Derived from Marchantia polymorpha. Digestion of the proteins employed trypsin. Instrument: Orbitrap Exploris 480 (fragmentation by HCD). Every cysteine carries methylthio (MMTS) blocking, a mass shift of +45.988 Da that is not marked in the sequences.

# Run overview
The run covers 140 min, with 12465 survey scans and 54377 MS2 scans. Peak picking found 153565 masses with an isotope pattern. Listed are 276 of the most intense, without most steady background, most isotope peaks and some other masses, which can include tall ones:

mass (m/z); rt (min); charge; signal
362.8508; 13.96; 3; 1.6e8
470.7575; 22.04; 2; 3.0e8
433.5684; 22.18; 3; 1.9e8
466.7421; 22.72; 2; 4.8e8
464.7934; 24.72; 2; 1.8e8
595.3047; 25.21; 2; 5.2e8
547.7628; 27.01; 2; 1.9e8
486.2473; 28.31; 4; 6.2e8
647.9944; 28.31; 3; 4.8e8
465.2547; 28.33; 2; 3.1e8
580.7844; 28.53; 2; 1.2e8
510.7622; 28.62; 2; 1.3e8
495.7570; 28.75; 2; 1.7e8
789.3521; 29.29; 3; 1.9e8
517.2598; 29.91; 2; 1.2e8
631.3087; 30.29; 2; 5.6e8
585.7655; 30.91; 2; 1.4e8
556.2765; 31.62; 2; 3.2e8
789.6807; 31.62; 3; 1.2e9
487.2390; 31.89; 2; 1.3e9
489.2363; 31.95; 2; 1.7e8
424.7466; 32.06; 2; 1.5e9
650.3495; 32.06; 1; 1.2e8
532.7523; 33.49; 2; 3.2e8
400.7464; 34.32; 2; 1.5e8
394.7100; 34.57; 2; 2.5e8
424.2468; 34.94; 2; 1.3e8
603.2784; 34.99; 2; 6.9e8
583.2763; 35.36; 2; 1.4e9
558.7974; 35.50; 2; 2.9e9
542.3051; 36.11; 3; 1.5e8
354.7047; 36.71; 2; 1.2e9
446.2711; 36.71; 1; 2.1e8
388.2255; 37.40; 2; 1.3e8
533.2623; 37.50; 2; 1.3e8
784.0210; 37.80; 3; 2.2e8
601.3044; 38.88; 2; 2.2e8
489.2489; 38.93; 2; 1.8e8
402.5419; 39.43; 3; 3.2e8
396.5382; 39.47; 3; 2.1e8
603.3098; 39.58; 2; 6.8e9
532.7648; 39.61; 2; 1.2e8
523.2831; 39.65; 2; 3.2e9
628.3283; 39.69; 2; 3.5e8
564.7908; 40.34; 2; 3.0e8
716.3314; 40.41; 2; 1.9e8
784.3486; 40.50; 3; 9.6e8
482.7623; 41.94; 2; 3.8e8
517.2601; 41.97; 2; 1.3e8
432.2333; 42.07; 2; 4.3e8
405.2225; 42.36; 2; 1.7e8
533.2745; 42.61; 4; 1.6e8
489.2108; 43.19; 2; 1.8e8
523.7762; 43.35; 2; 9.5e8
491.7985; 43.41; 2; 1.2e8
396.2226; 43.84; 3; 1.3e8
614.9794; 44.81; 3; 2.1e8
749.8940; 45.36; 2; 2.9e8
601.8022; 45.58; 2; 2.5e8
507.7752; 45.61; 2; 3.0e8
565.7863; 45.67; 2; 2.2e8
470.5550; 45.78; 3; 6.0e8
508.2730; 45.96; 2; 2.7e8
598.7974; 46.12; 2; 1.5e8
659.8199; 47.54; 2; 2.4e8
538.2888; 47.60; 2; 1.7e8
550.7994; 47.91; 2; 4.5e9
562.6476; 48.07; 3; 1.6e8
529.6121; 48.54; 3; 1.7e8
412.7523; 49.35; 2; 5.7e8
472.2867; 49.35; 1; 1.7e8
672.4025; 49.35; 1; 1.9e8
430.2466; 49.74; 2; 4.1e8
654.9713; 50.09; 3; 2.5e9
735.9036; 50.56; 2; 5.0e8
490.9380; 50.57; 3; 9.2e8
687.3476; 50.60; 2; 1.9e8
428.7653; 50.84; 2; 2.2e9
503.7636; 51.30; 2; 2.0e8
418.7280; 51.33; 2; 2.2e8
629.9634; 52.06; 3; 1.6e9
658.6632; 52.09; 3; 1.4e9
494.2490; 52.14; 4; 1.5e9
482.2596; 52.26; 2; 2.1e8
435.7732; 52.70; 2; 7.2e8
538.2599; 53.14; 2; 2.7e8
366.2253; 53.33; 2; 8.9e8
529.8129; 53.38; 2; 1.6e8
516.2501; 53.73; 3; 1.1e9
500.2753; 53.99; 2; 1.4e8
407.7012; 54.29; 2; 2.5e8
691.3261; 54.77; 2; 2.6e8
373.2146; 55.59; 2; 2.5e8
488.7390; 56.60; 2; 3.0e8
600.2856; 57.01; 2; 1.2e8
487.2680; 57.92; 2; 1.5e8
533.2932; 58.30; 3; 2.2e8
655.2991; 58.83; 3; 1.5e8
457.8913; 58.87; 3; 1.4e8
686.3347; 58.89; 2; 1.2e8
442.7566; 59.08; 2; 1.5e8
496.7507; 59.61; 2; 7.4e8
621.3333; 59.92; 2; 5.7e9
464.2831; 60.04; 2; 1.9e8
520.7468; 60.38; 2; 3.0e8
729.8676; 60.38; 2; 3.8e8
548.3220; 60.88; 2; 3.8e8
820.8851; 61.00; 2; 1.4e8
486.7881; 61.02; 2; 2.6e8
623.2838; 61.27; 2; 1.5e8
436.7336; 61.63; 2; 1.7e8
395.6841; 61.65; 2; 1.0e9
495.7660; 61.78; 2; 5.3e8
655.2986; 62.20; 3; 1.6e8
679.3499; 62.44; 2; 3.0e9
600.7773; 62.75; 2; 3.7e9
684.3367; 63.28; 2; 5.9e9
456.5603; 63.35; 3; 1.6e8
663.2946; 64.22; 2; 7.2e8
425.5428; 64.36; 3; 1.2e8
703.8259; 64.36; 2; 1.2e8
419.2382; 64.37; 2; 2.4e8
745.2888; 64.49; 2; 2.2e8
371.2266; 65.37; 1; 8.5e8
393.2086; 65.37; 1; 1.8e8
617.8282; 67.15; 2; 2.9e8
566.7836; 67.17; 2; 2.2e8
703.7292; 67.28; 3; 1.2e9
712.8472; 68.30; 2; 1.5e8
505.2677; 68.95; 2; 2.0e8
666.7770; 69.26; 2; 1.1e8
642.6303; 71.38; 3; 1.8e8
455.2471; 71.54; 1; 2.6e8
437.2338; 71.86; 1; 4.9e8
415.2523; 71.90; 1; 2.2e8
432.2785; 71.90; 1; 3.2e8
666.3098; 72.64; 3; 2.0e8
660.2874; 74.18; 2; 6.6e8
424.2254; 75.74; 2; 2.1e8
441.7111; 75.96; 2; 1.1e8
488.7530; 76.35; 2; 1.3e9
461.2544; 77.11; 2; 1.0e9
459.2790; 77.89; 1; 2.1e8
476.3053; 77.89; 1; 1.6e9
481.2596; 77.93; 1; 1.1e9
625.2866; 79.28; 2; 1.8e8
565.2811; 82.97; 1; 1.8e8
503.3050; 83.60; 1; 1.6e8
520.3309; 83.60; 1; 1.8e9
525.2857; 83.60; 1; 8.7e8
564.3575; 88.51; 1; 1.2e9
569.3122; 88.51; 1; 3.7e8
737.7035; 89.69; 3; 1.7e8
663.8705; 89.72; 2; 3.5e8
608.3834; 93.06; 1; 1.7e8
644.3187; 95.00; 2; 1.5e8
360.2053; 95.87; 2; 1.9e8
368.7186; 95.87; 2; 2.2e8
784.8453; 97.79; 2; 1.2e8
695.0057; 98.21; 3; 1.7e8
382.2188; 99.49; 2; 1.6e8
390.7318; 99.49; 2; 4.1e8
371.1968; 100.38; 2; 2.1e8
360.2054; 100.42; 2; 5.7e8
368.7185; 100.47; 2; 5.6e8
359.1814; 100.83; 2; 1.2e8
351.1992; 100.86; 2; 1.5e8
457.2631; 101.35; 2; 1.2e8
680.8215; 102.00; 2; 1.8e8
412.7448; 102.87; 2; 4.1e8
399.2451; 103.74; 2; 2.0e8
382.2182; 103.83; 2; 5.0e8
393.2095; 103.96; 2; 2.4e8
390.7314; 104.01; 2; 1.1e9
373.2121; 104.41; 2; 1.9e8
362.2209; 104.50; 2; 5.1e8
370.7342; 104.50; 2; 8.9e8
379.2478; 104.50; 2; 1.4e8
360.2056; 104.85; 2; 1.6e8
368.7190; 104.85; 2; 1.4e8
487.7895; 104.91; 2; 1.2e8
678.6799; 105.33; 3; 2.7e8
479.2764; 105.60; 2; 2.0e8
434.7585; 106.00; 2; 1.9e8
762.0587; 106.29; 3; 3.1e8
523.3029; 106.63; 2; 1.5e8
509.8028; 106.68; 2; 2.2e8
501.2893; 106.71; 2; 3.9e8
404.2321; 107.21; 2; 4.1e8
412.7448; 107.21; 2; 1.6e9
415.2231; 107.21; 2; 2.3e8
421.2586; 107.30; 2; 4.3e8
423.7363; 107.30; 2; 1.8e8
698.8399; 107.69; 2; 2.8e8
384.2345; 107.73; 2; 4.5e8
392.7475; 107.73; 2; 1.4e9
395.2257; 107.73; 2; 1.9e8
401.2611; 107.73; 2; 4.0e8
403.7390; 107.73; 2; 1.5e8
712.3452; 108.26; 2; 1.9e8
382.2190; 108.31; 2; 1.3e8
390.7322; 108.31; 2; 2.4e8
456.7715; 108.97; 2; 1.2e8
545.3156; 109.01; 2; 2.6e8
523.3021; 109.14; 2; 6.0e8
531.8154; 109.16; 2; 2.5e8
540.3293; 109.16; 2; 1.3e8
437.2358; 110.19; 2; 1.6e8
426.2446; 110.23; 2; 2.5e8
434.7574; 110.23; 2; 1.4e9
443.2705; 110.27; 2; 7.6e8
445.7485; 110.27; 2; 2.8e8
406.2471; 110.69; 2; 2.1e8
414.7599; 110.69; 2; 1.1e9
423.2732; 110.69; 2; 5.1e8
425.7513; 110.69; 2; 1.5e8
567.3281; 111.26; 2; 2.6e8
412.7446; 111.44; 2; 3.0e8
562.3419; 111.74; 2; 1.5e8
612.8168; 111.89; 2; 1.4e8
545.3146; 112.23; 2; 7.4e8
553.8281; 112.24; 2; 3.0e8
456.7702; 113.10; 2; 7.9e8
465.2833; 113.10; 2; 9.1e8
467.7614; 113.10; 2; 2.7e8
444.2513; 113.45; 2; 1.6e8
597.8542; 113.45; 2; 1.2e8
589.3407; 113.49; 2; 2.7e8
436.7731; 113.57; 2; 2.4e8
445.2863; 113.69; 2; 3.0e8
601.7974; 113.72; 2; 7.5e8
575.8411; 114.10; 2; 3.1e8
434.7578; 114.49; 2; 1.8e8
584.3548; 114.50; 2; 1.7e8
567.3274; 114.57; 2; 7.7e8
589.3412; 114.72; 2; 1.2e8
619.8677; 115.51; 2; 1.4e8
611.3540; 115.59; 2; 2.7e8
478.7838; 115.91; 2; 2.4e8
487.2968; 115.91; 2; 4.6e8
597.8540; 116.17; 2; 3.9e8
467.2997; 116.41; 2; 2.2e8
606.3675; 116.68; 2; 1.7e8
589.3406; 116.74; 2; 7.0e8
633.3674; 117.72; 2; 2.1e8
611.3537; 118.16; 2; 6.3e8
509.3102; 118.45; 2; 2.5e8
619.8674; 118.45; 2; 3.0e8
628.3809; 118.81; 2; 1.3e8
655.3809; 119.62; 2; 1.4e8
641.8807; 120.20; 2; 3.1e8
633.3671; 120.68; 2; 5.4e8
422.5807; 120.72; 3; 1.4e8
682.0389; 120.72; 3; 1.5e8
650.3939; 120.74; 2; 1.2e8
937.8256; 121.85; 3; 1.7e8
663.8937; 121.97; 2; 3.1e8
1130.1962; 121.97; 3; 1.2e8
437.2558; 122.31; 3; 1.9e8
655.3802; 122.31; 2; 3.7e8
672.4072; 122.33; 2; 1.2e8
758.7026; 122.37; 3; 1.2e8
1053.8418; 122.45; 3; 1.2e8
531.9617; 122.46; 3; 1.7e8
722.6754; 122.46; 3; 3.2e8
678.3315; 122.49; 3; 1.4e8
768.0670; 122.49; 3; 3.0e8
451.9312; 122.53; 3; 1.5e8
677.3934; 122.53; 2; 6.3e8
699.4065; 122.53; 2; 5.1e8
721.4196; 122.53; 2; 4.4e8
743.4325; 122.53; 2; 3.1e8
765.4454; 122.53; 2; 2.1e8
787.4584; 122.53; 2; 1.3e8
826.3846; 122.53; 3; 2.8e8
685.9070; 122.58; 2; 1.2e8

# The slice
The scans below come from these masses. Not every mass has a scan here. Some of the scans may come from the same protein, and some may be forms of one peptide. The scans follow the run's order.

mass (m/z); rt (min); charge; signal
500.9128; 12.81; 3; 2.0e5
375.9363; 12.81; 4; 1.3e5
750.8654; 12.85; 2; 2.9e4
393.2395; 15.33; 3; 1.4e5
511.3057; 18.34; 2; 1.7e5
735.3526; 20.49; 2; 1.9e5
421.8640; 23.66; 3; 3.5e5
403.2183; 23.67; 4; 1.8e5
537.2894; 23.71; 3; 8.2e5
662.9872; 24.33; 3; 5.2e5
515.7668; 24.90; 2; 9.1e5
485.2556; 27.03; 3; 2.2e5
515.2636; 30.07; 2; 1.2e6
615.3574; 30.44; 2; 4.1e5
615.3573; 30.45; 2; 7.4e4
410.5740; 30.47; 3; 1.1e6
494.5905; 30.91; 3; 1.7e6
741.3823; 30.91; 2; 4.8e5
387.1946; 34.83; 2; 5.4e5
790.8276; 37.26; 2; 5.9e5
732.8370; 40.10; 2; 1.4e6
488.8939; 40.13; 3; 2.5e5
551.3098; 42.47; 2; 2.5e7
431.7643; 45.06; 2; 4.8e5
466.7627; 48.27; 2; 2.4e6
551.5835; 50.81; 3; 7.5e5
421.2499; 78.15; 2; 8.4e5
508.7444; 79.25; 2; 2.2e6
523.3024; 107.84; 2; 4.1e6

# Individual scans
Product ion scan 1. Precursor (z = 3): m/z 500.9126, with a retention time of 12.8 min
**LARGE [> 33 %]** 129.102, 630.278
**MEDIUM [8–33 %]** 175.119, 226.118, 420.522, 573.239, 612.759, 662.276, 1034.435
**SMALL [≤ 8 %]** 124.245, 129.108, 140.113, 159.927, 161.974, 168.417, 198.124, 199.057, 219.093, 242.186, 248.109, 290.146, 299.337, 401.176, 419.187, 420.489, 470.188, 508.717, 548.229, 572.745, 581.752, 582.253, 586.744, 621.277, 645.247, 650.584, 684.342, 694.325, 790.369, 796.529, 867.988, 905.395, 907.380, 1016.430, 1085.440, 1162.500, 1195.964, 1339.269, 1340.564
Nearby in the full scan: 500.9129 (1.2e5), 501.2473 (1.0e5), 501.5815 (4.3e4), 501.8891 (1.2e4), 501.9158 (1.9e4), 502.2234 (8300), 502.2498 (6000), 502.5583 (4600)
Peak labels: {"175.12": "y1 +R", "290.15": "y2 +D", "419.19": "y3 +E", "548.23": "y4 +E", "662.28": "y5 +N", "790.37": "y6 +K", "905.40": "y7 +D", "1034.44": "y8 +E", "1162.50": "y9 +Q", "581.75": "y9^2", "630.28": "y10^2 +P", "420.52": "y10^3", "694.33": "y11^2 +K", "242.19": "b2 +LK", "401.18": "y3-H2O", "645.25": "y5-NH3", "1016.43": "y8-H2O", "508.72": "y8-H2O^2", "572.75": "y9-H2O^2", "573.24": "y9-NH3^2", "621.28": "y10-H2O^2", "198.12": "internal PQ-CO", "226.12": "internal PQ", "470.19": "internal PQED", "582.25": "y9^2 M+1"}
Candidate: LKPQEDKNEEDR, probability 0.99

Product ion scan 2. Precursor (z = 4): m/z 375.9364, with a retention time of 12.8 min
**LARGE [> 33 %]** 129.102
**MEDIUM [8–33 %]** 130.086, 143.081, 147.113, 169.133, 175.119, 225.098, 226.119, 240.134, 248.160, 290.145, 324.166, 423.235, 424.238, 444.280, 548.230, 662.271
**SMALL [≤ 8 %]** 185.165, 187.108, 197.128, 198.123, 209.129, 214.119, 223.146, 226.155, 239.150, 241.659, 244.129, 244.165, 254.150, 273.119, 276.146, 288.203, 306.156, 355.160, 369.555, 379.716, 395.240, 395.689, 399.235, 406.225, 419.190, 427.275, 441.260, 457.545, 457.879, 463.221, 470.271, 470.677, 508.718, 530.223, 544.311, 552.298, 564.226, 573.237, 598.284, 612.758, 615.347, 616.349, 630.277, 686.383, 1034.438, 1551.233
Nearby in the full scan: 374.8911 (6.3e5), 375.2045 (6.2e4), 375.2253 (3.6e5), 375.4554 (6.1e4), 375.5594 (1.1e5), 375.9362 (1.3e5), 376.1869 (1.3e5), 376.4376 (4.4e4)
The same neutral mass as scan 1, in a different charge state and at about the same time. The peaks in common include scan 1's y1, y2, y3, y4, y5, y8 and y10^2.
Peak labels: {"175.12": "y1 +R", "290.15": "y2 +D", "419.19": "y3 +E", "548.23": "y4 +E", "662.27": "y5 +N", "395.69": "y6^2 +K", "1034.44": "y8 +ED", "630.28": "y10^2 +PQ", "463.22": "y11^3 +K", "273.12": "y2-NH3", "530.22": "y4-H2O", "508.72": "y8-H2O^2", "573.24": "y9-NH3^2"}
Candidate: LKPQEDKNEEDR, probability 0.99

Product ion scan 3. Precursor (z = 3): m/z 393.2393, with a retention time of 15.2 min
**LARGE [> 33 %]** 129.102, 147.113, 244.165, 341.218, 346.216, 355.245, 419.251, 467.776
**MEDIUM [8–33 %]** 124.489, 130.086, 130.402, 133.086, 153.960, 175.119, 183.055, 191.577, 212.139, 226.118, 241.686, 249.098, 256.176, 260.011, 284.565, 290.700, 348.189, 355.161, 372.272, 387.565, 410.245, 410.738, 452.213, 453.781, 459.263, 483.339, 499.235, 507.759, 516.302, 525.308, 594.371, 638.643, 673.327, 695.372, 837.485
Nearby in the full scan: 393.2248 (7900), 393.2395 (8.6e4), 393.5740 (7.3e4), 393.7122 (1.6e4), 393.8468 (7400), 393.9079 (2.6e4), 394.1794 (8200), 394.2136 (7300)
Peak labels: {"147.11": "y1 +K", "244.17": "y2 +P", "341.22": "y3 +P", "695.37": "y6 +PQE", "348.19": "y6^2", "256.18": "b2 +RV", "355.25": "b3 +V", "483.34": "b4 +K", "290.70": "b5^2 +P", "837.49": "b7 +QE", "419.25": "b7^2", "467.78": "b8^2 +P", "516.30": "b9^2 +P", "129.10": "y1-H2O", "130.09": "y1-NH3", "346.22": "b6-NH3^2", "410.25": "b7-H2O^2", "410.74": "b7-NH3^2", "459.26": "b8-NH3^2", "387.57": "precursor-NH3^3", "226.12": "internal PQ", "355.16": "internal PQE", "452.21": "internal PQEP"}
Candidate: RVVKPQEPPK, probability 0.99

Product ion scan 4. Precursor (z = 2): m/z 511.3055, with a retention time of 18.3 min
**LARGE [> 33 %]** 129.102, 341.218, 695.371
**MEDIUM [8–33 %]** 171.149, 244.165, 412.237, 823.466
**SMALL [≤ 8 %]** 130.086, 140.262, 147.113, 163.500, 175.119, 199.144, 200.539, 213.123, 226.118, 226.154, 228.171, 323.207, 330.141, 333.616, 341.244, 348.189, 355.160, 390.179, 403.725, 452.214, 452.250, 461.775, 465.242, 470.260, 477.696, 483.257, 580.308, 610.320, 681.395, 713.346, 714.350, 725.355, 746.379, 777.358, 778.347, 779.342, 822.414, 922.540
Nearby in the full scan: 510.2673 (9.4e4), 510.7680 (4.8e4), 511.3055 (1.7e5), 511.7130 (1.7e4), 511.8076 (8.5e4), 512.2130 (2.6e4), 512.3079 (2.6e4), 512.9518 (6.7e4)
Against scan 3, this peptide measures about 156.10 Da lighter. Recurring here: that scan's y1, y2, y3, y6 and y6^2. Shifted by that mass: scan 3's b3 to 199.14 (b2 here), b7 to 681.40 (b6 here).
Peak labels: {"147.11": "y1 +K", "244.17": "y2 +P", "341.22": "y3 +P", "470.26": "y4 +E", "695.37": "y6 +PQ", "348.19": "y6^2", "823.47": "y7 +K", "412.24": "y7^2", "922.54": "y8 +V", "461.78": "y8^2", "199.14": "b2 +VV", "681.40": "b6", "129.10": "y1-H2O", "130.09": "y1-NH3", "226.15": "y2-H2O", "323.21": "y3-H2O", "452.25": "y4-H2O", "580.31": "y5-H2O", "403.73": "y7-NH3^2", "171.15": "a2", "226.12": "internal PQ", "228.17": "internal VK", "355.16": "internal PQE", "452.21": "internal PQEP", "483.26": "internal KPQE"}
Candidate: VVKPQEPPK, probability 0.99

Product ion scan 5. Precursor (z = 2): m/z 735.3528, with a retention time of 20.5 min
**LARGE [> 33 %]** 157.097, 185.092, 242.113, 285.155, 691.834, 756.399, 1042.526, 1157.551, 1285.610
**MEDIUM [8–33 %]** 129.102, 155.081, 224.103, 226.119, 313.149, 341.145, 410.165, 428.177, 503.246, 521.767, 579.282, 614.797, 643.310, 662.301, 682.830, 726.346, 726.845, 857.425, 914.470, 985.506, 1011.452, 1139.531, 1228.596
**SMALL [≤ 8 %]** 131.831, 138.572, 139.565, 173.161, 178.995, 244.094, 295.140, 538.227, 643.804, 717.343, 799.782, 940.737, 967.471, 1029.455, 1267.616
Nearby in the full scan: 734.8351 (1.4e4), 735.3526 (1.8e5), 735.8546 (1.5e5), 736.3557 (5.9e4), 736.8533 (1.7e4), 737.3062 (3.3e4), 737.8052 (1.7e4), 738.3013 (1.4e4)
Peak labels: {"503.25": "y5", "756.40": "y7 +PR", "914.47": "y9 +GT", "985.51": "y10 +A", "1042.53": "y11 +G", "521.77": "y11^2", "1157.55": "y12 +N(deam)", "579.28": "y12^2", "1228.60": "y13 +A", "614.80": "y13^2", "1285.61": "y14 +G", "643.31": "y14^2", "691.83": "y15^2 +P", "185.09": "b2 +SP", "242.11": "b3 +G", "313.15": "b4 +A", "428.18": "b5 +N(deam)", "662.30": "b15^2", "129.10": "y1-H2O", "1139.53": "y12-H2O", "682.83": "y15-H2O^2", "224.10": "b3-H2O", "295.14": "b4-H2O", "410.17": "b5-H2O", "538.23": "b7-H2O", "157.10": "a2", "285.16": "a4", "726.35": "precursor-H2O^2", "726.85": "precursor-NH3^2", "155.08": "internal PG", "226.12": "internal PGA", "244.09": "internal GAN(deam)", "341.15": "internal PGAN(deam)"}
Candidate: SPGAN(deam)GAGTPRPGSDK, probability 0.99

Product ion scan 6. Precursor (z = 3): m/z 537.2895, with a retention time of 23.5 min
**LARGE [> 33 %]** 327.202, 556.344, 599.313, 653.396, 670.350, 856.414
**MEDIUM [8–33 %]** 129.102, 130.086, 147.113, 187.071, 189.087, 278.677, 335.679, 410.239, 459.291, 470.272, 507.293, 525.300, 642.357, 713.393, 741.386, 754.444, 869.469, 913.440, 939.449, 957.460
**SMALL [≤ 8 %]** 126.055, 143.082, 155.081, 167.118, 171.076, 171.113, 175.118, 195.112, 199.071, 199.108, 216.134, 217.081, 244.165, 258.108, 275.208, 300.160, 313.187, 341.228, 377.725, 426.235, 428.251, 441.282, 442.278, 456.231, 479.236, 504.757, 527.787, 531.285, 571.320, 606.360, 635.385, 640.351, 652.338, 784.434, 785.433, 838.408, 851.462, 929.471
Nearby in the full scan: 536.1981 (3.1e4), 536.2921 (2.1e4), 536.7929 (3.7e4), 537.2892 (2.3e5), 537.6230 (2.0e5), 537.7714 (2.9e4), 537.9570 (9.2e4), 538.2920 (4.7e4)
Peak labels: {"147.11": "y1 +K", "275.21": "y2 +K", "459.29": "y4 +PS", "556.34": "y5 +P", "278.68": "y5^2", "653.40": "y6 +P", "327.20": "y6^2", "754.44": "y7 +T", "377.73": "y7^2", "869.47": "y8 +D", "341.23": "b3 +RAL", "470.27": "b4 +E", "599.31": "b5 +E", "300.16": "b5^2", "670.35": "b6 +A", "335.68": "b6^2", "741.39": "b7 +A", "856.41": "b8 +D", "957.46": "b9 +T", "479.24": "b9^2", "129.10": "y1-H2O", "130.09": "y1-NH3", "441.28": "y4-H2O", "635.39": "y6-H2O", "851.46": "y8-H2O", "426.24": "y8-H2O^2", "652.34": "b6-H2O", "838.41": "b8-H2O", "939.45": "b9-H2O", "442.28": "a4", "571.32": "a5", "642.36": "a6", "713.39": "a7", "929.47": "a9", "531.29": "precursor-H2O^3", "143.08": "internal AA", "167.12": "internal PP-CO", "171.11": "internal TP-CO", "187.07": "internal AD", "189.09": "internal DT-CO", "195.11": "internal PP", "199.07": "internal DT-H2O", "199.11": "internal TP", "216.13": "internal SK", "217.08": "internal DT", "258.11": "internal AAD", "313.19": "internal PSK", "410.24": "internal PPSK", "507.29": "internal PPPSK"}
Candidate: RALEEAADTPPPSKK, probability 0.99

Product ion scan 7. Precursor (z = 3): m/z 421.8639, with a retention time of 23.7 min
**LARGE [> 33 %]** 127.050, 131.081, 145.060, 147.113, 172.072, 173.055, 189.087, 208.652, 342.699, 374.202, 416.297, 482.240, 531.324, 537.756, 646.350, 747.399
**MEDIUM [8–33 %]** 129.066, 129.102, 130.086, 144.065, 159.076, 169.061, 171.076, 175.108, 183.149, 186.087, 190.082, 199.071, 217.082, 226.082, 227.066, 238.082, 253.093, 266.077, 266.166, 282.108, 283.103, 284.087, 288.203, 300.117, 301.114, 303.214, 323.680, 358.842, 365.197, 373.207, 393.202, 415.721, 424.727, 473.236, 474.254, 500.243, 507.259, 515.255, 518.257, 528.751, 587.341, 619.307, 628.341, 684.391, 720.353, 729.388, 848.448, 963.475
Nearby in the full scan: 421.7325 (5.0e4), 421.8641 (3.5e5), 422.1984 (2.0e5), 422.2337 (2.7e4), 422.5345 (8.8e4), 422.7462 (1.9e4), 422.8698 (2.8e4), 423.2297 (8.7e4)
Peak labels: {"147.11": "y1 +K", "303.21": "y2 +R", "416.30": "y3 +L", "208.65": "y3^2", "531.32": "y4 +D", "266.17": "y4^2", "646.35": "y5 +D", "323.68": "y5^2", "747.40": "y6 +T", "374.20": "y6^2", "848.45": "y7 +T", "424.73": "y7^2", "963.48": "y8 +D", "482.24": "y8^2", "173.06": "b2 +DG", "301.11": "b3 +Q", "129.10": "y1-H2O", "130.09": "y1-NH3", "628.34": "y5-H2O", "729.39": "y6-H2O", "365.20": "y6-H2O^2", "415.72": "y7-H2O^2", "473.24": "y8-H2O^2", "537.76": "y9-NH3^2", "283.10": "b3-H2O", "284.09": "b3-NH3", "145.06": "a2", "186.09": "internal GQ", "189.09": "internal DT-CO", "199.07": "internal DT-H2O", "217.08": "internal DT", "500.24": "internal DDLR"}
Candidate: DGQDTTDDLRK, probability 0.99

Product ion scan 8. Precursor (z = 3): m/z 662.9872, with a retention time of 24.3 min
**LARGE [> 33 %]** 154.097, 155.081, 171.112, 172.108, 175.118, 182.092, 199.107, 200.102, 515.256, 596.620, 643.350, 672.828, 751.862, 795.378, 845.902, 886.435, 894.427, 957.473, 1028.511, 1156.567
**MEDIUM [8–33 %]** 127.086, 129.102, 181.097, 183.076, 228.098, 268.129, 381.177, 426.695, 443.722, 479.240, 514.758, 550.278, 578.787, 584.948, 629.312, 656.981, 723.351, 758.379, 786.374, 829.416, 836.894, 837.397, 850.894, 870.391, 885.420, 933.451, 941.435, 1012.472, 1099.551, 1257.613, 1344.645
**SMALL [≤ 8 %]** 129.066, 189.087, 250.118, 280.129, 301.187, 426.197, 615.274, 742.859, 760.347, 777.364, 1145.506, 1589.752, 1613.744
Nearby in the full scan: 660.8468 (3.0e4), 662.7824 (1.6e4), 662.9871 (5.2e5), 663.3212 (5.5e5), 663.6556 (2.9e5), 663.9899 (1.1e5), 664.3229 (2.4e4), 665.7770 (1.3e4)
Peak labels: {"175.12": "y1 +R", "515.26": "y4 +PQD", "643.35": "y5 +K", "758.38": "y6 +D", "829.42": "y7 +A", "886.44": "y8 +G", "443.72": "y8^2", "957.47": "y9 +A", "479.24": "y9^2", "1028.51": "y10 +A", "514.76": "y10^2", "1099.55": "y11 +A", "550.28": "y11^2", "1156.57": "y12 +G", "578.79": "y12^2", "1257.61": "y13 +T", "629.31": "y13^2", "1344.65": "y14 +S", "672.83": "y14^2", "723.35": "y15^2 +T", "751.86": "y16^2 +G", "1589.75": "y17 +S", "795.38": "y17^2", "845.90": "y18^2 +T", "894.43": "y19^2 +P", "596.62": "y19^3", "200.10": "b2 +QA", "742.86": "y16-H2O^2", "786.37": "y17-H2O^2", "836.89": "y18-H2O^2", "885.42": "y19-H2O^2", "182.09": "b2-H2O", "183.08": "b2-NH3", "280.13": "b3-NH3", "381.18": "b4-NH3", "870.39": "b10-H2O", "941.44": "b11-H2O", "1012.47": "b12-H2O", "172.11": "a2", "656.98": "precursor-H2O^3", "129.07": "internal GA", "171.11": "internal PT-CO", "181.10": "internal PT-H2O", "189.09": "internal TS", "199.11": "internal PT", "837.40": "y18-H2O^2 M+1"}
Candidate: QAPTSGTSTGAAAGADKPQDR, probability 0.99

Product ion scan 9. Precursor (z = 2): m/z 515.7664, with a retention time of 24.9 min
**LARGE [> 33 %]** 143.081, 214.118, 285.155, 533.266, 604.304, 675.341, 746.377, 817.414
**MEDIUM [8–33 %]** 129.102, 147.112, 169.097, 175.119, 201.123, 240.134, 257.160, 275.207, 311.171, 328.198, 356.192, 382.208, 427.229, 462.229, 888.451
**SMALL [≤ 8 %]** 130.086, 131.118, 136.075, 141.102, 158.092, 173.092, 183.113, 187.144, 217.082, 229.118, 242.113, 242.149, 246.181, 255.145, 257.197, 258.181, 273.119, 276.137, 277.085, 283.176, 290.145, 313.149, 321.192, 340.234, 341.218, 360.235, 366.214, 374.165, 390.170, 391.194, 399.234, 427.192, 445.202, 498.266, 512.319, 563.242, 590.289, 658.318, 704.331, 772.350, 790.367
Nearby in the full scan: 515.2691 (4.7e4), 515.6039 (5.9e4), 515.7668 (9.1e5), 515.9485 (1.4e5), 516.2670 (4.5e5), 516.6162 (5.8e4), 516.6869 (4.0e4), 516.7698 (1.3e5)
Peak labels: {"175.12": "y1 +R", "290.15": "y2 +D", "391.19": "y3 +T", "462.23": "y4 +A", "533.27": "y5 +A", "604.30": "y6 +A", "675.34": "y7 +A", "746.38": "y8 +A", "817.41": "y9 +A", "888.45": "y10 +A", "143.08": "b2 +AA", "214.12": "b3 +A", "285.16": "b4 +A", "356.19": "b5 +A", "427.23": "b6 +A", "498.27": "b7 +A", "158.09": "y1-NH3", "273.12": "y2-NH3", "374.17": "y3-NH3", "445.20": "y4-NH3", "658.32": "y7-NH3", "257.16": "a4", "328.20": "a5", "399.23": "a6", "173.09": "internal AT", "217.08": "internal TD"}
Candidate: AAAAAAAAATDR, probability 0.99

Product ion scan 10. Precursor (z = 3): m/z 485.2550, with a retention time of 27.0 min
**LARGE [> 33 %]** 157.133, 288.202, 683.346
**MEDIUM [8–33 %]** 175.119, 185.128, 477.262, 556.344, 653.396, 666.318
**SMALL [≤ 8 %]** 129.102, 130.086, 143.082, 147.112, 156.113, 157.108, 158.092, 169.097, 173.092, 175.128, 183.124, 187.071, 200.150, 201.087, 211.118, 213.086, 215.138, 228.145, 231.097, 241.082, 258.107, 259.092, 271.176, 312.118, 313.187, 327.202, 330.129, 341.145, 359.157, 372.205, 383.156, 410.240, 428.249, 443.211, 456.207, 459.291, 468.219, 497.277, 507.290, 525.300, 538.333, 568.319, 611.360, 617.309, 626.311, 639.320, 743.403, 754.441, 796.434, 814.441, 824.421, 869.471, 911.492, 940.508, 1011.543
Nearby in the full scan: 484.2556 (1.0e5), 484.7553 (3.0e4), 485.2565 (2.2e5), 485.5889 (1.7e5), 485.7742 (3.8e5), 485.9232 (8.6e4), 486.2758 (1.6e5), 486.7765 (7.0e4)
Relative to scan 6, this peptide measures about 156.10 Da lighter. The peaks in common include that scan's y1, y4, y5, y6, y6^2, y7 and y8. Shifted by that mass: scan 6's b3 to 185.13 (b2 here), b5 to 443.21 (b4 here).
Peak labels: {"147.11": "y1 +K", "459.29": "y4 +PSK", "556.34": "y5 +P", "653.40": "y6 +P", "327.20": "y6^2", "754.44": "y7 +T", "869.47": "y8 +D", "940.51": "y9 +A", "1011.54": "y10 +A", "185.13": "b2 +AL", "443.21": "b4 +EE", "129.10": "y1-H2O", "130.09": "y1-NH3", "538.33": "y5-H2O", "626.31": "y12-H2O^2", "683.35": "y13-NH3^2", "157.13": "a2", "143.08": "internal AA", "173.09": "internal EA-CO", "187.07": "internal AD", "201.09": "internal EA", "231.10": "internal EE-CO", "241.08": "internal EE-H2O", "258.11": "internal AAD", "259.09": "internal EE", "312.12": "internal EEA-H2O", "313.19": "internal PSK", "330.13": "internal EEA", "359.16": "internal AADT", "410.24": "internal PPSK", "507.29": "internal PPPSK"}
Candidate: ALEEAADTPPPSKK, probability 0.99
Probably co-isolated: RAPTAADLR, 2+, precursor 485.77. Ions: y1 175.12, b2 228.15, y2 288.20, b6 568.32, y7 743.40, b8 796.43, y8 814.44

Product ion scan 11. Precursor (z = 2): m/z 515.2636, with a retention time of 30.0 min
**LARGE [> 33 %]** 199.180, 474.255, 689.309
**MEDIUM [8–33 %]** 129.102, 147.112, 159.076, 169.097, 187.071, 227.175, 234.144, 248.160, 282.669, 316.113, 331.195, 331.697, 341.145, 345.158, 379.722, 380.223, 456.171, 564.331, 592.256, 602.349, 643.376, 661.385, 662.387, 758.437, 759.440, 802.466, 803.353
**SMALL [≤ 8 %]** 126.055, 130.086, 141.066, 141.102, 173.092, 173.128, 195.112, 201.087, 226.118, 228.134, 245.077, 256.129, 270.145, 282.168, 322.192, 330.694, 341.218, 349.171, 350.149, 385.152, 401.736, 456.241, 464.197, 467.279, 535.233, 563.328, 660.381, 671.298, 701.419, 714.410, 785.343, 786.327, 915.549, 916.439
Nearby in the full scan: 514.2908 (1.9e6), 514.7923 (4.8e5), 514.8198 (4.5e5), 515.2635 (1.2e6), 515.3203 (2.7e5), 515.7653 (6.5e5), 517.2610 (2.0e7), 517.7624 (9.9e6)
Peak labels: {"147.11": "y1 +K", "234.14": "y2 +S", "349.17": "y3 +D", "464.20": "y4 +D", "535.23": "y5 +A", "592.26": "y6 +G", "689.31": "y7 +P", "345.16": "y7^2", "803.35": "y8 +N", "916.44": "y9 +I", "227.18": "b2 +II", "341.22": "b3 +N", "129.10": "y1-H2O", "130.09": "y1-NH3", "671.30": "y7-H2O", "785.34": "y8-H2O", "786.33": "y8-NH3", "199.18": "a2", "159.08": "internal AD-CO", "187.07": "internal AD", "226.12": "internal PGA", "228.13": "internal IN", "341.15": "internal PGAD", "456.17": "internal PGADD"}
Candidate: IINPGADDSK, probability 0.99

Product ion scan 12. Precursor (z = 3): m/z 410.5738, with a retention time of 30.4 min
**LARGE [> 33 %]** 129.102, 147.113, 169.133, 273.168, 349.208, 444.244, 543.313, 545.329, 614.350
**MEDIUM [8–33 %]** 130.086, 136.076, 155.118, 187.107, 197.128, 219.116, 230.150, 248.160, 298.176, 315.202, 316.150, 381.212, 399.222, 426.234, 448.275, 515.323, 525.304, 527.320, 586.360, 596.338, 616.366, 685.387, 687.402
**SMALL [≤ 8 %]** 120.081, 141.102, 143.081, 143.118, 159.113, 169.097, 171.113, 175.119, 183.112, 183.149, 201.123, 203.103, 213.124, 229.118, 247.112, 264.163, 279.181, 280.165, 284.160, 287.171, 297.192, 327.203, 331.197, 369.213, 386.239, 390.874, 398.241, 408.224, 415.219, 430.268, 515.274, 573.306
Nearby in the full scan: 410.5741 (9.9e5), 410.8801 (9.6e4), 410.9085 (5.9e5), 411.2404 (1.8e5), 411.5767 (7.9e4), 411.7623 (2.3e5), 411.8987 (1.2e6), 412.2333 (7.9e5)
Peak labels: {"147.11": "y1 +K", "248.16": "y2 +T", "349.21": "y3 +T", "448.28": "y4 +V", "545.33": "y5 +P", "273.17": "y5^2", "616.37": "y6 +A", "687.40": "y7 +A", "315.20": "b3 +KSV", "444.24": "b4 +E", "543.31": "b5 +V", "614.35": "b6 +A", "685.39": "b7 +A", "129.10": "y1-H2O", "130.09": "y1-NH3", "230.15": "y2-H2O", "331.20": "y3-H2O", "430.27": "y4-H2O", "527.32": "y5-H2O", "264.16": "y5-H2O^2", "297.19": "b3-H2O", "298.18": "b3-NH3", "426.23": "b4-H2O", "525.30": "b5-H2O", "596.34": "b6-H2O", "141.10": "internal AP-CO", "143.08": "internal AA", "143.12": "internal VA-CO", "159.11": "internal SV-CO", "169.10": "internal AP", "169.13": "internal PV-CO", "171.11": "internal VA", "183.11": "internal VT-H2O", "187.11": "internal SV", "197.13": "internal PV", "201.12": "internal VT", "203.10": "internal TT", "229.12": "internal VE", "316.15": "internal SVE", "369.21": "internal APVT", "399.22": "internal VEVA", "415.22": "internal SVEV"}
Candidate: KSVEVAAPVTTK, probability 0.99

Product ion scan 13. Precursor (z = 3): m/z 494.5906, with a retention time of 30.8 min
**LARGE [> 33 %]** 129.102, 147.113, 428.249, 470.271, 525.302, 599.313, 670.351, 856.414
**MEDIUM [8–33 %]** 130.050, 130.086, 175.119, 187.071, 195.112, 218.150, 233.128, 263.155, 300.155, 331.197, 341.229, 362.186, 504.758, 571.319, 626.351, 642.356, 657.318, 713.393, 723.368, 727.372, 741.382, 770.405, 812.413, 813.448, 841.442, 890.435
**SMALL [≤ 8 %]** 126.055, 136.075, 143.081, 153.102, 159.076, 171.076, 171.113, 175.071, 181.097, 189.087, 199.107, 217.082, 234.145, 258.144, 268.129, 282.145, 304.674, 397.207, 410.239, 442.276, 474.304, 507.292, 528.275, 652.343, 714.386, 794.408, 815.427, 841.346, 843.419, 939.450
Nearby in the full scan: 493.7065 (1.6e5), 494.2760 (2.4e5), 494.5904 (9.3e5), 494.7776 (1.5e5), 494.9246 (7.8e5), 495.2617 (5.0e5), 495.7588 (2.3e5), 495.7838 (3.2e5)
Against scan 6, this peptide measures about 128.10 Da lighter. Shared peaks include that scan's b3, b4, b5, b6, b7, b8 and y1. Shifted by that mass, divided by the ion's charge: scan 6's y4 to 331.20 (y3 here), y5 to 428.25 (y4 here), y6 to 525.30 (y5 here), y6^2 to 263.16 (y5^2 here), y7 to 626.35 (y6 here).
Peak labels: {"147.11": "y1 +K", "234.15": "y2 +S", "331.20": "y3 +P", "428.25": "y4 +P", "525.30": "y5 +P", "263.16": "y5^2", "626.35": "y6 +T", "812.41": "y8 +AD", "341.23": "b3 +RAL", "470.27": "b4 +E", "599.31": "b5 +E", "670.35": "b6 +A", "741.38": "b7 +A", "856.41": "b8 +D", "129.10": "y1-H2O", "130.09": "y1-NH3", "410.24": "y4-H2O", "507.29": "y5-H2O", "304.67": "y6-H2O^2", "794.41": "y8-H2O", "652.34": "b6-H2O", "939.45": "b9-H2O", "442.28": "a4", "571.32": "a5", "642.36": "a6", "713.39": "a7", "143.08": "internal AA", "159.08": "internal AD-CO", "171.11": "internal TP-CO", "181.10": "internal TP-H2O", "187.07": "internal AD", "189.09": "internal DT-CO", "195.11": "internal PP", "199.11": "internal TP", "217.08": "internal DT", "282.15": "internal PPS"}
Candidate: RALEEAADTPPPSK, probability 0.99
Probably co-isolated: RLEEELAK, 2+, precursor 494.28. Ions: y2 218.15, b4 528.28, b5 657.32, b6 770.41, b7 841.44

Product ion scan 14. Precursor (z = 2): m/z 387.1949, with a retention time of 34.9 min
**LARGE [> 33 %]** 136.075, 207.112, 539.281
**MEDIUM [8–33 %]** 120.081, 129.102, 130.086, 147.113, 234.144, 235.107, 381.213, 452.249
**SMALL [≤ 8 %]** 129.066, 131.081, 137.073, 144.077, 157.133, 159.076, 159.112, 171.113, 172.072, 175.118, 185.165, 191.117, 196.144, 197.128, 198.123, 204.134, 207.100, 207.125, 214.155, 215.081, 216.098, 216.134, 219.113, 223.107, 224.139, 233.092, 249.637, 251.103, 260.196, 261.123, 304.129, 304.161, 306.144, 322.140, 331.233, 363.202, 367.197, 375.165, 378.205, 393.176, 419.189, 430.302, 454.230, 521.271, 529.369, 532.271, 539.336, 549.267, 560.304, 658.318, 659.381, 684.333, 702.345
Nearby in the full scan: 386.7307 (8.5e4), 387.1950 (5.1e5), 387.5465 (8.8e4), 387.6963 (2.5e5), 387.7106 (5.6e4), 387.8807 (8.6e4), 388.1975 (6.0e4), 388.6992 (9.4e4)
Peak labels: {"147.11": "y1 +K", "234.14": "y2 +S", "381.21": "y3 +F", "452.25": "y4 +A", "539.28": "y5 +S", "702.35": "y6 +Y", "235.11": "b2 +AY", "322.14": "b3 +S", "393.18": "b4 +A", "129.10": "y1-H2O", "130.09": "y1-NH3", "216.13": "y2-H2O", "363.20": "y3-H2O", "521.27": "y5-H2O", "684.33": "y6-H2O", "304.13": "b3-H2O", "375.17": "b4-H2O", "207.11": "a2", "131.08": "internal SA-CO", "159.08": "internal SA", "191.12": "internal AF-CO", "219.11": "internal AF", "223.11": "internal YS-CO", "233.09": "internal YS-H2O", "251.10": "internal YS", "306.14": "internal SAF", "120.08": "Imm-F", "136.08": "Imm-Y"}
Candidate: AYSAFSK, probability 0.99

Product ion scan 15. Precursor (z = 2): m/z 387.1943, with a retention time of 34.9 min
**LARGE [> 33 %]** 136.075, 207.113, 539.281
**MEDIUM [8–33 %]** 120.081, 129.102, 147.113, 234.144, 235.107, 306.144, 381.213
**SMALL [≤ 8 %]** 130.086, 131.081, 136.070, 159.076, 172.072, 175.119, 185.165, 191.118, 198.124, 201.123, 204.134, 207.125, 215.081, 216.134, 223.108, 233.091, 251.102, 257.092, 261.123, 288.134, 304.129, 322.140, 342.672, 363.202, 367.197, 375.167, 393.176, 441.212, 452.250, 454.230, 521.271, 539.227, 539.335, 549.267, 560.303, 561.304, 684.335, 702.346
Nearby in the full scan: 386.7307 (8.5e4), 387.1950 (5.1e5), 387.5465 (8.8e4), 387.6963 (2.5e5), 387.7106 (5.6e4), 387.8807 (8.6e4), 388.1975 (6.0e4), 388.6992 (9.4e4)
The same precursor as scan 14 and at about the same time. Recurring here: scan 14's b3, b4, y1, y2, y3, y4, y5 and y6.
Peak labels: {"147.11": "y1 +K", "234.14": "y2 +S", "381.21": "y3 +F", "452.25": "y4 +A", "539.28": "y5 +S", "702.35": "y6 +Y", "235.11": "b2 +AY", "322.14": "b3 +S", "393.18": "b4 +A", "129.10": "y1-H2O", "130.09": "y1-NH3", "216.13": "y2-H2O", "363.20": "y3-H2O", "521.27": "y5-H2O", "684.34": "y6-H2O", "342.67": "y6-H2O^2", "304.13": "b3-H2O", "375.17": "b4-H2O", "207.11": "a2", "131.08": "internal SA-CO", "159.08": "internal SA", "223.11": "internal YS-CO", "233.09": "internal YS-H2O", "251.10": "internal YS", "288.13": "internal SAF-H2O", "306.14": "internal SAF", "120.08": "Imm-F", "136.08": "Imm-Y"}
Candidate: AYSAFSK, probability 0.99

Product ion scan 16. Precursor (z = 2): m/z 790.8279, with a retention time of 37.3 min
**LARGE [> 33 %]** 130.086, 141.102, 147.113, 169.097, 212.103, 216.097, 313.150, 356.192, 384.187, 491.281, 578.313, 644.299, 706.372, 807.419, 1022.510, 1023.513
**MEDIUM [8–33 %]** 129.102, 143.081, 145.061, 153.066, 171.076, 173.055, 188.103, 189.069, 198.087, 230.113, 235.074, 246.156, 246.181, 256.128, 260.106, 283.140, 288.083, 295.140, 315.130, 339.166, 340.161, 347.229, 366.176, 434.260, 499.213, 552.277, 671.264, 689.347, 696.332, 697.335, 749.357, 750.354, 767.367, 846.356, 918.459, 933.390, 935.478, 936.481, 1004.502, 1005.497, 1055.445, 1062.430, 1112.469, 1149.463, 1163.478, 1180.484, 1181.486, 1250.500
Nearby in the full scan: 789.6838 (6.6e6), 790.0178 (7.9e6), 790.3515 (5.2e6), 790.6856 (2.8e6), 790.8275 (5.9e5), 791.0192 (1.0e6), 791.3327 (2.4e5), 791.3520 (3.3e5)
Peak labels: {"246.16": "y2 +AR", "644.30": "y6", "846.36": "y8 +SD", "933.39": "y9 +S", "1062.43": "y10 +E", "1149.46": "y11 +S", "1250.50": "y12 +T", "189.07": "b2 +GM", "260.11": "b3 +A"}
Candidate: GMAATSESSDPADDAR, probability 0.90

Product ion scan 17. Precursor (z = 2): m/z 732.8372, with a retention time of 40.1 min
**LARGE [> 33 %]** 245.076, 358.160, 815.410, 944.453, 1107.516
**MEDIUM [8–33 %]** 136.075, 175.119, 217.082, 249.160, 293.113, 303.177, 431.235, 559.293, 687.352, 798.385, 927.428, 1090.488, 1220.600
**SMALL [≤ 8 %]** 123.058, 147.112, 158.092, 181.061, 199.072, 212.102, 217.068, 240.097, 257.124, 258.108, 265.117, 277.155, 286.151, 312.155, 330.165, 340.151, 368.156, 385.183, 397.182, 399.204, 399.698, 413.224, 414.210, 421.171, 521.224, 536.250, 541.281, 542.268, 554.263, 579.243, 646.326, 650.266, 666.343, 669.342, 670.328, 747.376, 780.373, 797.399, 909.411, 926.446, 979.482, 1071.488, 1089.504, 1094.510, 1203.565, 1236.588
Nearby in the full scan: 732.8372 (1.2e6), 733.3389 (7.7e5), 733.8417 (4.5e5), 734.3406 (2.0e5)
Peak labels: {"175.12": "y1 +R", "303.18": "y2 +Q", "431.24": "y3 +Q", "559.29": "y4 +Q", "687.35": "y5 +Q", "815.41": "y6 +Q", "944.45": "y7 +E", "1107.52": "y8 +Y", "554.26": "y8^2", "1220.60": "y9 +L", "245.08": "b2 +DE", "358.16": "b3 +L", "521.22": "b4 +Y", "650.27": "b5 +E", "158.09": "y1-NH3", "286.15": "y2-NH3", "413.22": "y3-H2O", "414.21": "y3-NH3", "541.28": "y4-H2O", "542.27": "y4-NH3", "670.33": "y5-NH3", "798.39": "y6-NH3", "399.70": "y6-NH3^2", "926.45": "y7-H2O", "927.43": "y7-NH3", "1089.50": "y8-H2O", "1090.49": "y8-NH3", "1203.57": "y9-NH3", "340.15": "b3-H2O", "217.08": "a2", "330.17": "a3", "240.10": "internal EQ-H2O", "249.16": "internal LY-CO", "257.12": "internal QQ", "258.11": "internal EQ", "265.12": "internal YE-CO", "277.16": "internal LY", "293.11": "internal YE", "385.18": "internal QQQ", "421.17": "internal YEQ", "136.08": "Imm-Y"}
Candidate: DELYEQQQQQR, probability 0.99

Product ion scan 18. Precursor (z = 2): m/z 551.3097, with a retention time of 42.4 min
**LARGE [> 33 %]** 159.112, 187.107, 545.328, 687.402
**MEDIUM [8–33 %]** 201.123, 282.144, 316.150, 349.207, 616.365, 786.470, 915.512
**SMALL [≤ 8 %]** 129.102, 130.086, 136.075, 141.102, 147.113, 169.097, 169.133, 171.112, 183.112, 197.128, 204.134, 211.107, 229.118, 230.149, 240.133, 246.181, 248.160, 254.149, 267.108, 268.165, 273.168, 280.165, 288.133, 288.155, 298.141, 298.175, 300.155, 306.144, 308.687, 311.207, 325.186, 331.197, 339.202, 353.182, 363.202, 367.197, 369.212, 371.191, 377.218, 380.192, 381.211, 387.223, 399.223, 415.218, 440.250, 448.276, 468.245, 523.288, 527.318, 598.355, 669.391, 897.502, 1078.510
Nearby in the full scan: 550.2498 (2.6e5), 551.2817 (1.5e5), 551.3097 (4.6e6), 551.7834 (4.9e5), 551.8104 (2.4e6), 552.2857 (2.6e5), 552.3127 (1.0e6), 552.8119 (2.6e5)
Relative to scan 12, this peptide measures about 128.09 Da lighter. Recurring here: scan 12's y1, y2, y3, y4, y5, y5^2, y6 and y7. Shifted by that mass: that scan's b3 to 187.11 (b2 here), b4 to 316.15 (b3 here), b5 to 415.22 (b4 here).
Peak labels: {"147.11": "y1 +K", "248.16": "y2 +T", "349.21": "y3 +T", "448.28": "y4 +V", "545.33": "y5 +P", "273.17": "y5^2", "616.37": "y6 +A", "308.69": "y6^2", "687.40": "y7 +A", "786.47": "y8 +V", "915.51": "y9 +E", "187.11": "b2 +SV", "316.15": "b3 +E", "415.22": "b4 +V", "129.10": "y1-H2O", "130.09": "y1-NH3", "230.15": "y2-H2O", "331.20": "y3-H2O", "527.32": "y5-H2O", "598.36": "y6-H2O", "669.39": "y7-H2O", "897.50": "y9-H2O", "169.10": "b2-H2O", "298.14": "b3-H2O", "468.25": "b5-H2O", "159.11": "a2", "288.16": "a3", "387.22": "a4", "169.13": "internal PV-CO", "171.11": "internal VA", "183.11": "internal VT-H2O", "197.13": "internal PV", "201.12": "internal VT", "211.11": "internal VE-H2O", "229.12": "internal VE", "240.13": "internal AAP", "268.17": "internal APV", "280.17": "internal PVT-H2O", "282.14": "internal EVA-H2O", "298.18": "internal PVT", "300.16": "internal EVA", "339.20": "internal VAAP", "369.21": "internal APVT", "371.19": "internal EVAA", "399.22": "internal VEVA"}
Candidate: SVEVAAPVTTK, probability 0.99

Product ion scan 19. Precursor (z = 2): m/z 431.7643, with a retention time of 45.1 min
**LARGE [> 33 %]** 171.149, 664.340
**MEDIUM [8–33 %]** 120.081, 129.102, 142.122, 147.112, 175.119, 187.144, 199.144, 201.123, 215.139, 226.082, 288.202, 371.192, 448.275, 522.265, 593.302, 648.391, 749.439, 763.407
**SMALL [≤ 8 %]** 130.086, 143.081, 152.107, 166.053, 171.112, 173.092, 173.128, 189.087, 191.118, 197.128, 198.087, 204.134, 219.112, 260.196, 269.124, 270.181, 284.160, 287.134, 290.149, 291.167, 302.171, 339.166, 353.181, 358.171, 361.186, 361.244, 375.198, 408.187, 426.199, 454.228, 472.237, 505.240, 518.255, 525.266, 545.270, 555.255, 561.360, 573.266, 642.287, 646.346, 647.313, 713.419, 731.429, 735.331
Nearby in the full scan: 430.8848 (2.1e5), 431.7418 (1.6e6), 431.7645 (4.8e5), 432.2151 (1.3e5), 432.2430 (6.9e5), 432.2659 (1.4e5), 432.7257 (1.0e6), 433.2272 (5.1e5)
Peak labels: {"147.11": "y1 +K", "260.20": "y2 +L", "361.24": "y3 +T", "448.28": "y4 +S", "561.36": "y5 +I", "648.39": "y6 +S", "749.44": "y7 +T", "215.14": "b2 +IT", "302.17": "b3 +S", "129.10": "y1-H2O", "130.09": "y1-NH3", "731.43": "y7-H2O", "197.13": "b2-H2O", "284.16": "b3-H2O", "187.14": "a2"}
Candidate: ITSISTLK, probability 0.99
Probably co-isolated: VVAAFAER, 2+, precursor 431.74. Ions: y1 175.12, b2 199.14, b3 270.18, y3 375.20, y4 522.27, y5 593.30, y6 664.34, y7 763.41

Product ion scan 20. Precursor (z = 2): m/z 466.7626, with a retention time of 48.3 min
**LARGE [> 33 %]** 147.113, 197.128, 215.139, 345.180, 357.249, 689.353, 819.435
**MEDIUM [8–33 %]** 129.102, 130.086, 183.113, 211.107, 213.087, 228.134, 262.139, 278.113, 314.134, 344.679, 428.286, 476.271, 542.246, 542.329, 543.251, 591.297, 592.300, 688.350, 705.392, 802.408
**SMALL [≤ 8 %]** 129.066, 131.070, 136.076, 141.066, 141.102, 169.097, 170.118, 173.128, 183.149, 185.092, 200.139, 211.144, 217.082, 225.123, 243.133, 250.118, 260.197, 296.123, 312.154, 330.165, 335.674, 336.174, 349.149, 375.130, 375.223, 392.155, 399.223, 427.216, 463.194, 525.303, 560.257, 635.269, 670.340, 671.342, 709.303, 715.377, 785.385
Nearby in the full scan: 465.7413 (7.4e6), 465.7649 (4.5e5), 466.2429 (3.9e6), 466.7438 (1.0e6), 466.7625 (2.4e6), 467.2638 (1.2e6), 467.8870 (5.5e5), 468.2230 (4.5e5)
Peak labels: {"147.11": "y1 +K", "260.20": "y2 +L", "357.25": "y3 +P", "428.29": "y4 +A", "542.33": "y5 +N", "705.39": "y6 +Y", "819.44": "y7 +N", "228.13": "b2 +IN", "129.10": "y1-H2O", "130.09": "y1-NH3", "525.30": "y5-NH3", "802.41": "y7-NH3", "211.11": "b2-NH3", "200.14": "a2", "349.15": "internal YNA", "392.16": "internal NYN", "463.19": "internal NYNA", "136.08": "Imm-Y"}
Candidate: INYNAPLK, probability 0.99
Probably co-isolated: ELPDTLDK, 2+, precursor 465.74. Ions: b2 243.13, y2 262.14, y3 375.22, y4 476.27, y5 591.30, y6 688.35

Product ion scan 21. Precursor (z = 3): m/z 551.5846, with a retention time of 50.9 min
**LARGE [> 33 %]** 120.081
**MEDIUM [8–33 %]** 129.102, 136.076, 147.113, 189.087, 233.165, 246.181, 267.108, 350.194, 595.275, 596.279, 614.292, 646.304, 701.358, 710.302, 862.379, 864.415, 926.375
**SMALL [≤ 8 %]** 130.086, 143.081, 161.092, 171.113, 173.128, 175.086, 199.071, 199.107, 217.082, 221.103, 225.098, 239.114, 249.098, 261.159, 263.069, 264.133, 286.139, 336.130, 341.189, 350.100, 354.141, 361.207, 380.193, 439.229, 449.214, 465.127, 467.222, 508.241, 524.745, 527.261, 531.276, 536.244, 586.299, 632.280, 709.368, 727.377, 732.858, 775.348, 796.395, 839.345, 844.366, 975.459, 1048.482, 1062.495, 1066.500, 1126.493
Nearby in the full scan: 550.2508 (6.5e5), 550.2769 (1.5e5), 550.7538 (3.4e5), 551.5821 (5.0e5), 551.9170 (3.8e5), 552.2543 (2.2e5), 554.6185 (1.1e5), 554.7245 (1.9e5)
Peak labels: {"147.11": "y1 +K", "246.18": "y2 +V", "361.21": "y3 +D", "508.24": "y4 +M(ox)", "595.28": "y5 +S", "710.30": "y6 +D", "839.35": "y7 +E", "926.38": "y8 +S", "1126.49": "y10 +SI", "632.28": "y11^2 +H", "261.16": "b2 +FL", "527.26": "b4 +EH", "264.13": "b4^2", "614.29": "b5 +S", "727.38": "b6 +I", "129.10": "y1-H2O", "130.09": "y1-NH3", "531.28": "y5-CH4SO", "646.30": "y6-CH4SO", "775.35": "y7-CH4SO", "862.38": "y8-CH4SO", "975.46": "y9-CH4SO", "1062.50": "y10-CH4SO", "596.28": "b5-H2O", "709.37": "b6-H2O", "796.40": "b7-H2O", "233.17": "a2", "586.30": "a5", "189.09": "internal SE-CO", "199.07": "internal SE-H2O", "217.08": "internal SE", "225.10": "internal HS", "239.11": "internal EH-CO", "249.10": "internal EH-H2O", "263.07": "internal M(ox)D", "267.11": "internal EH", "336.13": "internal EHS-H2O", "350.10": "internal DSM(ox)", "354.14": "internal EHS", "380.19": "internal LEH", "465.13": "internal DSM(ox)D", "467.22": "internal LEHS", "120.08": "Imm-F"}
Candidate: FLEHSISEDSM(ox)DVK, probability 0.99

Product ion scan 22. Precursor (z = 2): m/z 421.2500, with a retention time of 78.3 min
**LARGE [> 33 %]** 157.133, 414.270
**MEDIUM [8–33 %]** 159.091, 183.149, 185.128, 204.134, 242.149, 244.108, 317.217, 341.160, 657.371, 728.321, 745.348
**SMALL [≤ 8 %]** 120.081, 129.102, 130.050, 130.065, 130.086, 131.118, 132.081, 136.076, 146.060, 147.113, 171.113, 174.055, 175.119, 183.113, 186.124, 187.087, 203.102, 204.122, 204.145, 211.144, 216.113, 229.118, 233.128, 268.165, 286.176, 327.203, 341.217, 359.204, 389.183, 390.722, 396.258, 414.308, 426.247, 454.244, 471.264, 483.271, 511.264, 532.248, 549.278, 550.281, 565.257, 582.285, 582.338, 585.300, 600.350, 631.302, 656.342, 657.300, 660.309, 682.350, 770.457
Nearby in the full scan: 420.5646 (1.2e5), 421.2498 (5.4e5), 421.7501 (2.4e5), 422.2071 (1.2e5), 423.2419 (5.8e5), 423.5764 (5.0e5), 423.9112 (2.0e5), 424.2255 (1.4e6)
Peak labels: {"147.11": "y1 +K", "204.13": "y2 +G", "317.22": "y3 +L", "414.27": "y4 +P", "600.35": "y5 +W", "657.37": "y6 +G", "770.46": "y7 +I", "185.13": "b2 +AI", "242.15": "b3 +G", "129.10": "y1-H2O", "130.09": "y1-NH3", "186.12": "y2-H2O", "396.26": "y4-H2O", "157.13": "a2", "171.11": "internal IG", "183.15": "internal PL-CO", "211.14": "internal PL", "216.11": "internal GW-CO", "244.11": "internal GW", "268.17": "internal PLG", "341.16": "internal GWP", "454.24": "internal IGWP", "159.09": "Imm-W"}
Candidate: AIGWPLGK, probability 0.99

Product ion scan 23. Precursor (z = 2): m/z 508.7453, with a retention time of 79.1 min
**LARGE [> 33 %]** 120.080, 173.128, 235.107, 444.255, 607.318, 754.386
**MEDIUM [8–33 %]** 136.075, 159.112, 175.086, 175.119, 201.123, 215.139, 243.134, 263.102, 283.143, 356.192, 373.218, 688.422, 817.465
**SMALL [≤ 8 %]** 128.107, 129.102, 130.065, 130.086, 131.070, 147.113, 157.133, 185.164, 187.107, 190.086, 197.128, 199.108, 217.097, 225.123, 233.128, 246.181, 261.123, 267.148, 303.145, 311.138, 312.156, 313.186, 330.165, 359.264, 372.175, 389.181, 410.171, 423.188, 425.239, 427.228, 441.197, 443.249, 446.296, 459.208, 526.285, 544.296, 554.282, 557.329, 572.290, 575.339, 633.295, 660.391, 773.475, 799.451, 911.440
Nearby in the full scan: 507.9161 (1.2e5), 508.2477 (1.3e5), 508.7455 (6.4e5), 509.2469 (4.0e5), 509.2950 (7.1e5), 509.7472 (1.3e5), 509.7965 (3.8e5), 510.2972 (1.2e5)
Peak labels: {"175.12": "y1 +R", "373.22": "y3 +PT", "444.26": "y4 +A", "607.32": "y5 +Y", "754.39": "y6 +F", "263.10": "b2 +DF", "410.17": "b3 +F", "356.19": "y3-NH3", "427.23": "y4-NH3", "235.11": "a2", "199.11": "internal PT", "283.14": "internal FY-CO", "311.14": "internal FY", "120.08": "Imm-F", "136.08": "Imm-Y"}
Candidate: DFFYAPTR, probability 0.99
Probably co-isolated: SIELESLVK, 2+, precursor 509.29. Ions: y1 147.11, b2 201.12, y2 246.18, b3 330.17, y3 359.26, b4 443.25, y4 446.30, b5 572.29, y5 575.34, y6 688.42, y7 817.47

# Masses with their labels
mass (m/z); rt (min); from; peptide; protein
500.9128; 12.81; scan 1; LKPQEDKNEEDR; AAA+ ATPase domain-containing protein (A0A176WL91)
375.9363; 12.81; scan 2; LKPQEDKNEEDR; AAA+ ATPase domain-containing protein (A0A176WL91)
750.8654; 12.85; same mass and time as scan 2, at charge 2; LKPQEDKNEEDR; AAA+ ATPase domain-containing protein (A0A176WL91)
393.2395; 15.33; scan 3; RVVKPQEPPK; Uncharacterized protein (A0AAF6BXC8)
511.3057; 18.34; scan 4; VVKPQEPPK; Uncharacterized protein (A0AAF6BXC8)
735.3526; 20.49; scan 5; SPGAN(deam)GAGTPRPGSDK; RRM domain-containing protein (A0A176VZS7)
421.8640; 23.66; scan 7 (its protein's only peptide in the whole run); DGQDTTDDLRK; Cwf15/Cwc15 cell cycle control protein (A0A176VKH4) (rests on one peptide)
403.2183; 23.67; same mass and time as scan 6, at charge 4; RALEEAADTPPPSKK; RRM domain-containing protein (A0A176VZS7)
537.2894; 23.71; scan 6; RALEEAADTPPPSKK; RRM domain-containing protein (A0A176VZS7)
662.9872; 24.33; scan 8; QAPTSGTSTGAAAGADKPQDR; Uncharacterized protein (A0AAF6BXC8)
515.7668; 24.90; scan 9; AAAAAAAAATDR; Uncharacterized protein (A0AAF6BXC8)
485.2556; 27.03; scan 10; ALEEAADTPPPSKK; RRM domain-containing protein (A0A176VZS7)
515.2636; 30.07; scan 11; IINPGADDSK; AAA+ ATPase domain-containing protein (A0A176W1N3)
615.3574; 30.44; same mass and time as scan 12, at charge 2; KSVEVAAPVTTK; RRM domain-containing protein (A0A176VZS7)
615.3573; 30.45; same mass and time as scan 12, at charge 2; KSVEVAAPVTTK; RRM domain-containing protein (A0A176VZS7)
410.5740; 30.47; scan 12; KSVEVAAPVTTK; RRM domain-containing protein (A0A176VZS7)
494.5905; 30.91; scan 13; RALEEAADTPPPSK; RRM domain-containing protein (A0A176VZS7)
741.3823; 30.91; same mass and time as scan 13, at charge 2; RALEEAADTPPPSK; RRM domain-containing protein (A0A176VZS7)
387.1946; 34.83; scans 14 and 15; AYSAFSK; Uncharacterized protein (A0AAF6BXC8)
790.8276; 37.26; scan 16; GMAATSESSDPADDAR; Uncharacterized protein (A0AAF6BXC8)
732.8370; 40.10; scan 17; DELYEQQQQQR; Uncharacterized protein (A0AAF6BXC8)
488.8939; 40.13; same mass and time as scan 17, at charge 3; DELYEQQQQQR; Uncharacterized protein (A0AAF6BXC8)
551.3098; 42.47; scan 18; SVEVAAPVTTK; RRM domain-containing protein (A0A176VZS7)
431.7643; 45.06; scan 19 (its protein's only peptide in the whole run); ITSISTLK; Uncharacterized protein (A0A176WE89) (rests on one peptide)
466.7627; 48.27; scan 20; INYNAPLK; Uncharacterized protein (A0AAF6BXC8)
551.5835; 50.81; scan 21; FLEHSISEDSM(ox)DVK; Uncharacterized protein (A0AAF6BXC8)
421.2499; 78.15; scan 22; AIGWPLGK; Uncharacterized protein (A0AAF6BXC8)
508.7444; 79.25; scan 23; DFFYAPTR; Uncharacterized protein (A0AAF6BXC8)
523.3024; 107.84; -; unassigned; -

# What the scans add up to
- Scans 3, 4, 8, 9, 14, 15, 16, 17, 20, 21, 22 and 23: 11 peptides of Uncharacterized protein (Mp_7g08290, A0AAF6BXC8). These scans cover residues 6-13, 19-28, 124-135, 168-188, 208-215, 657-698 and 847-860 of its 887 residues.
- Scans 5, 6, 10, 12, 13 and 18: 6 peptides of RRM domain-containing protein (AXG93_3040s1150, A0A176VZS7). These scans cover residues 7-18, 28-42 and 392-407 of its 570 residues.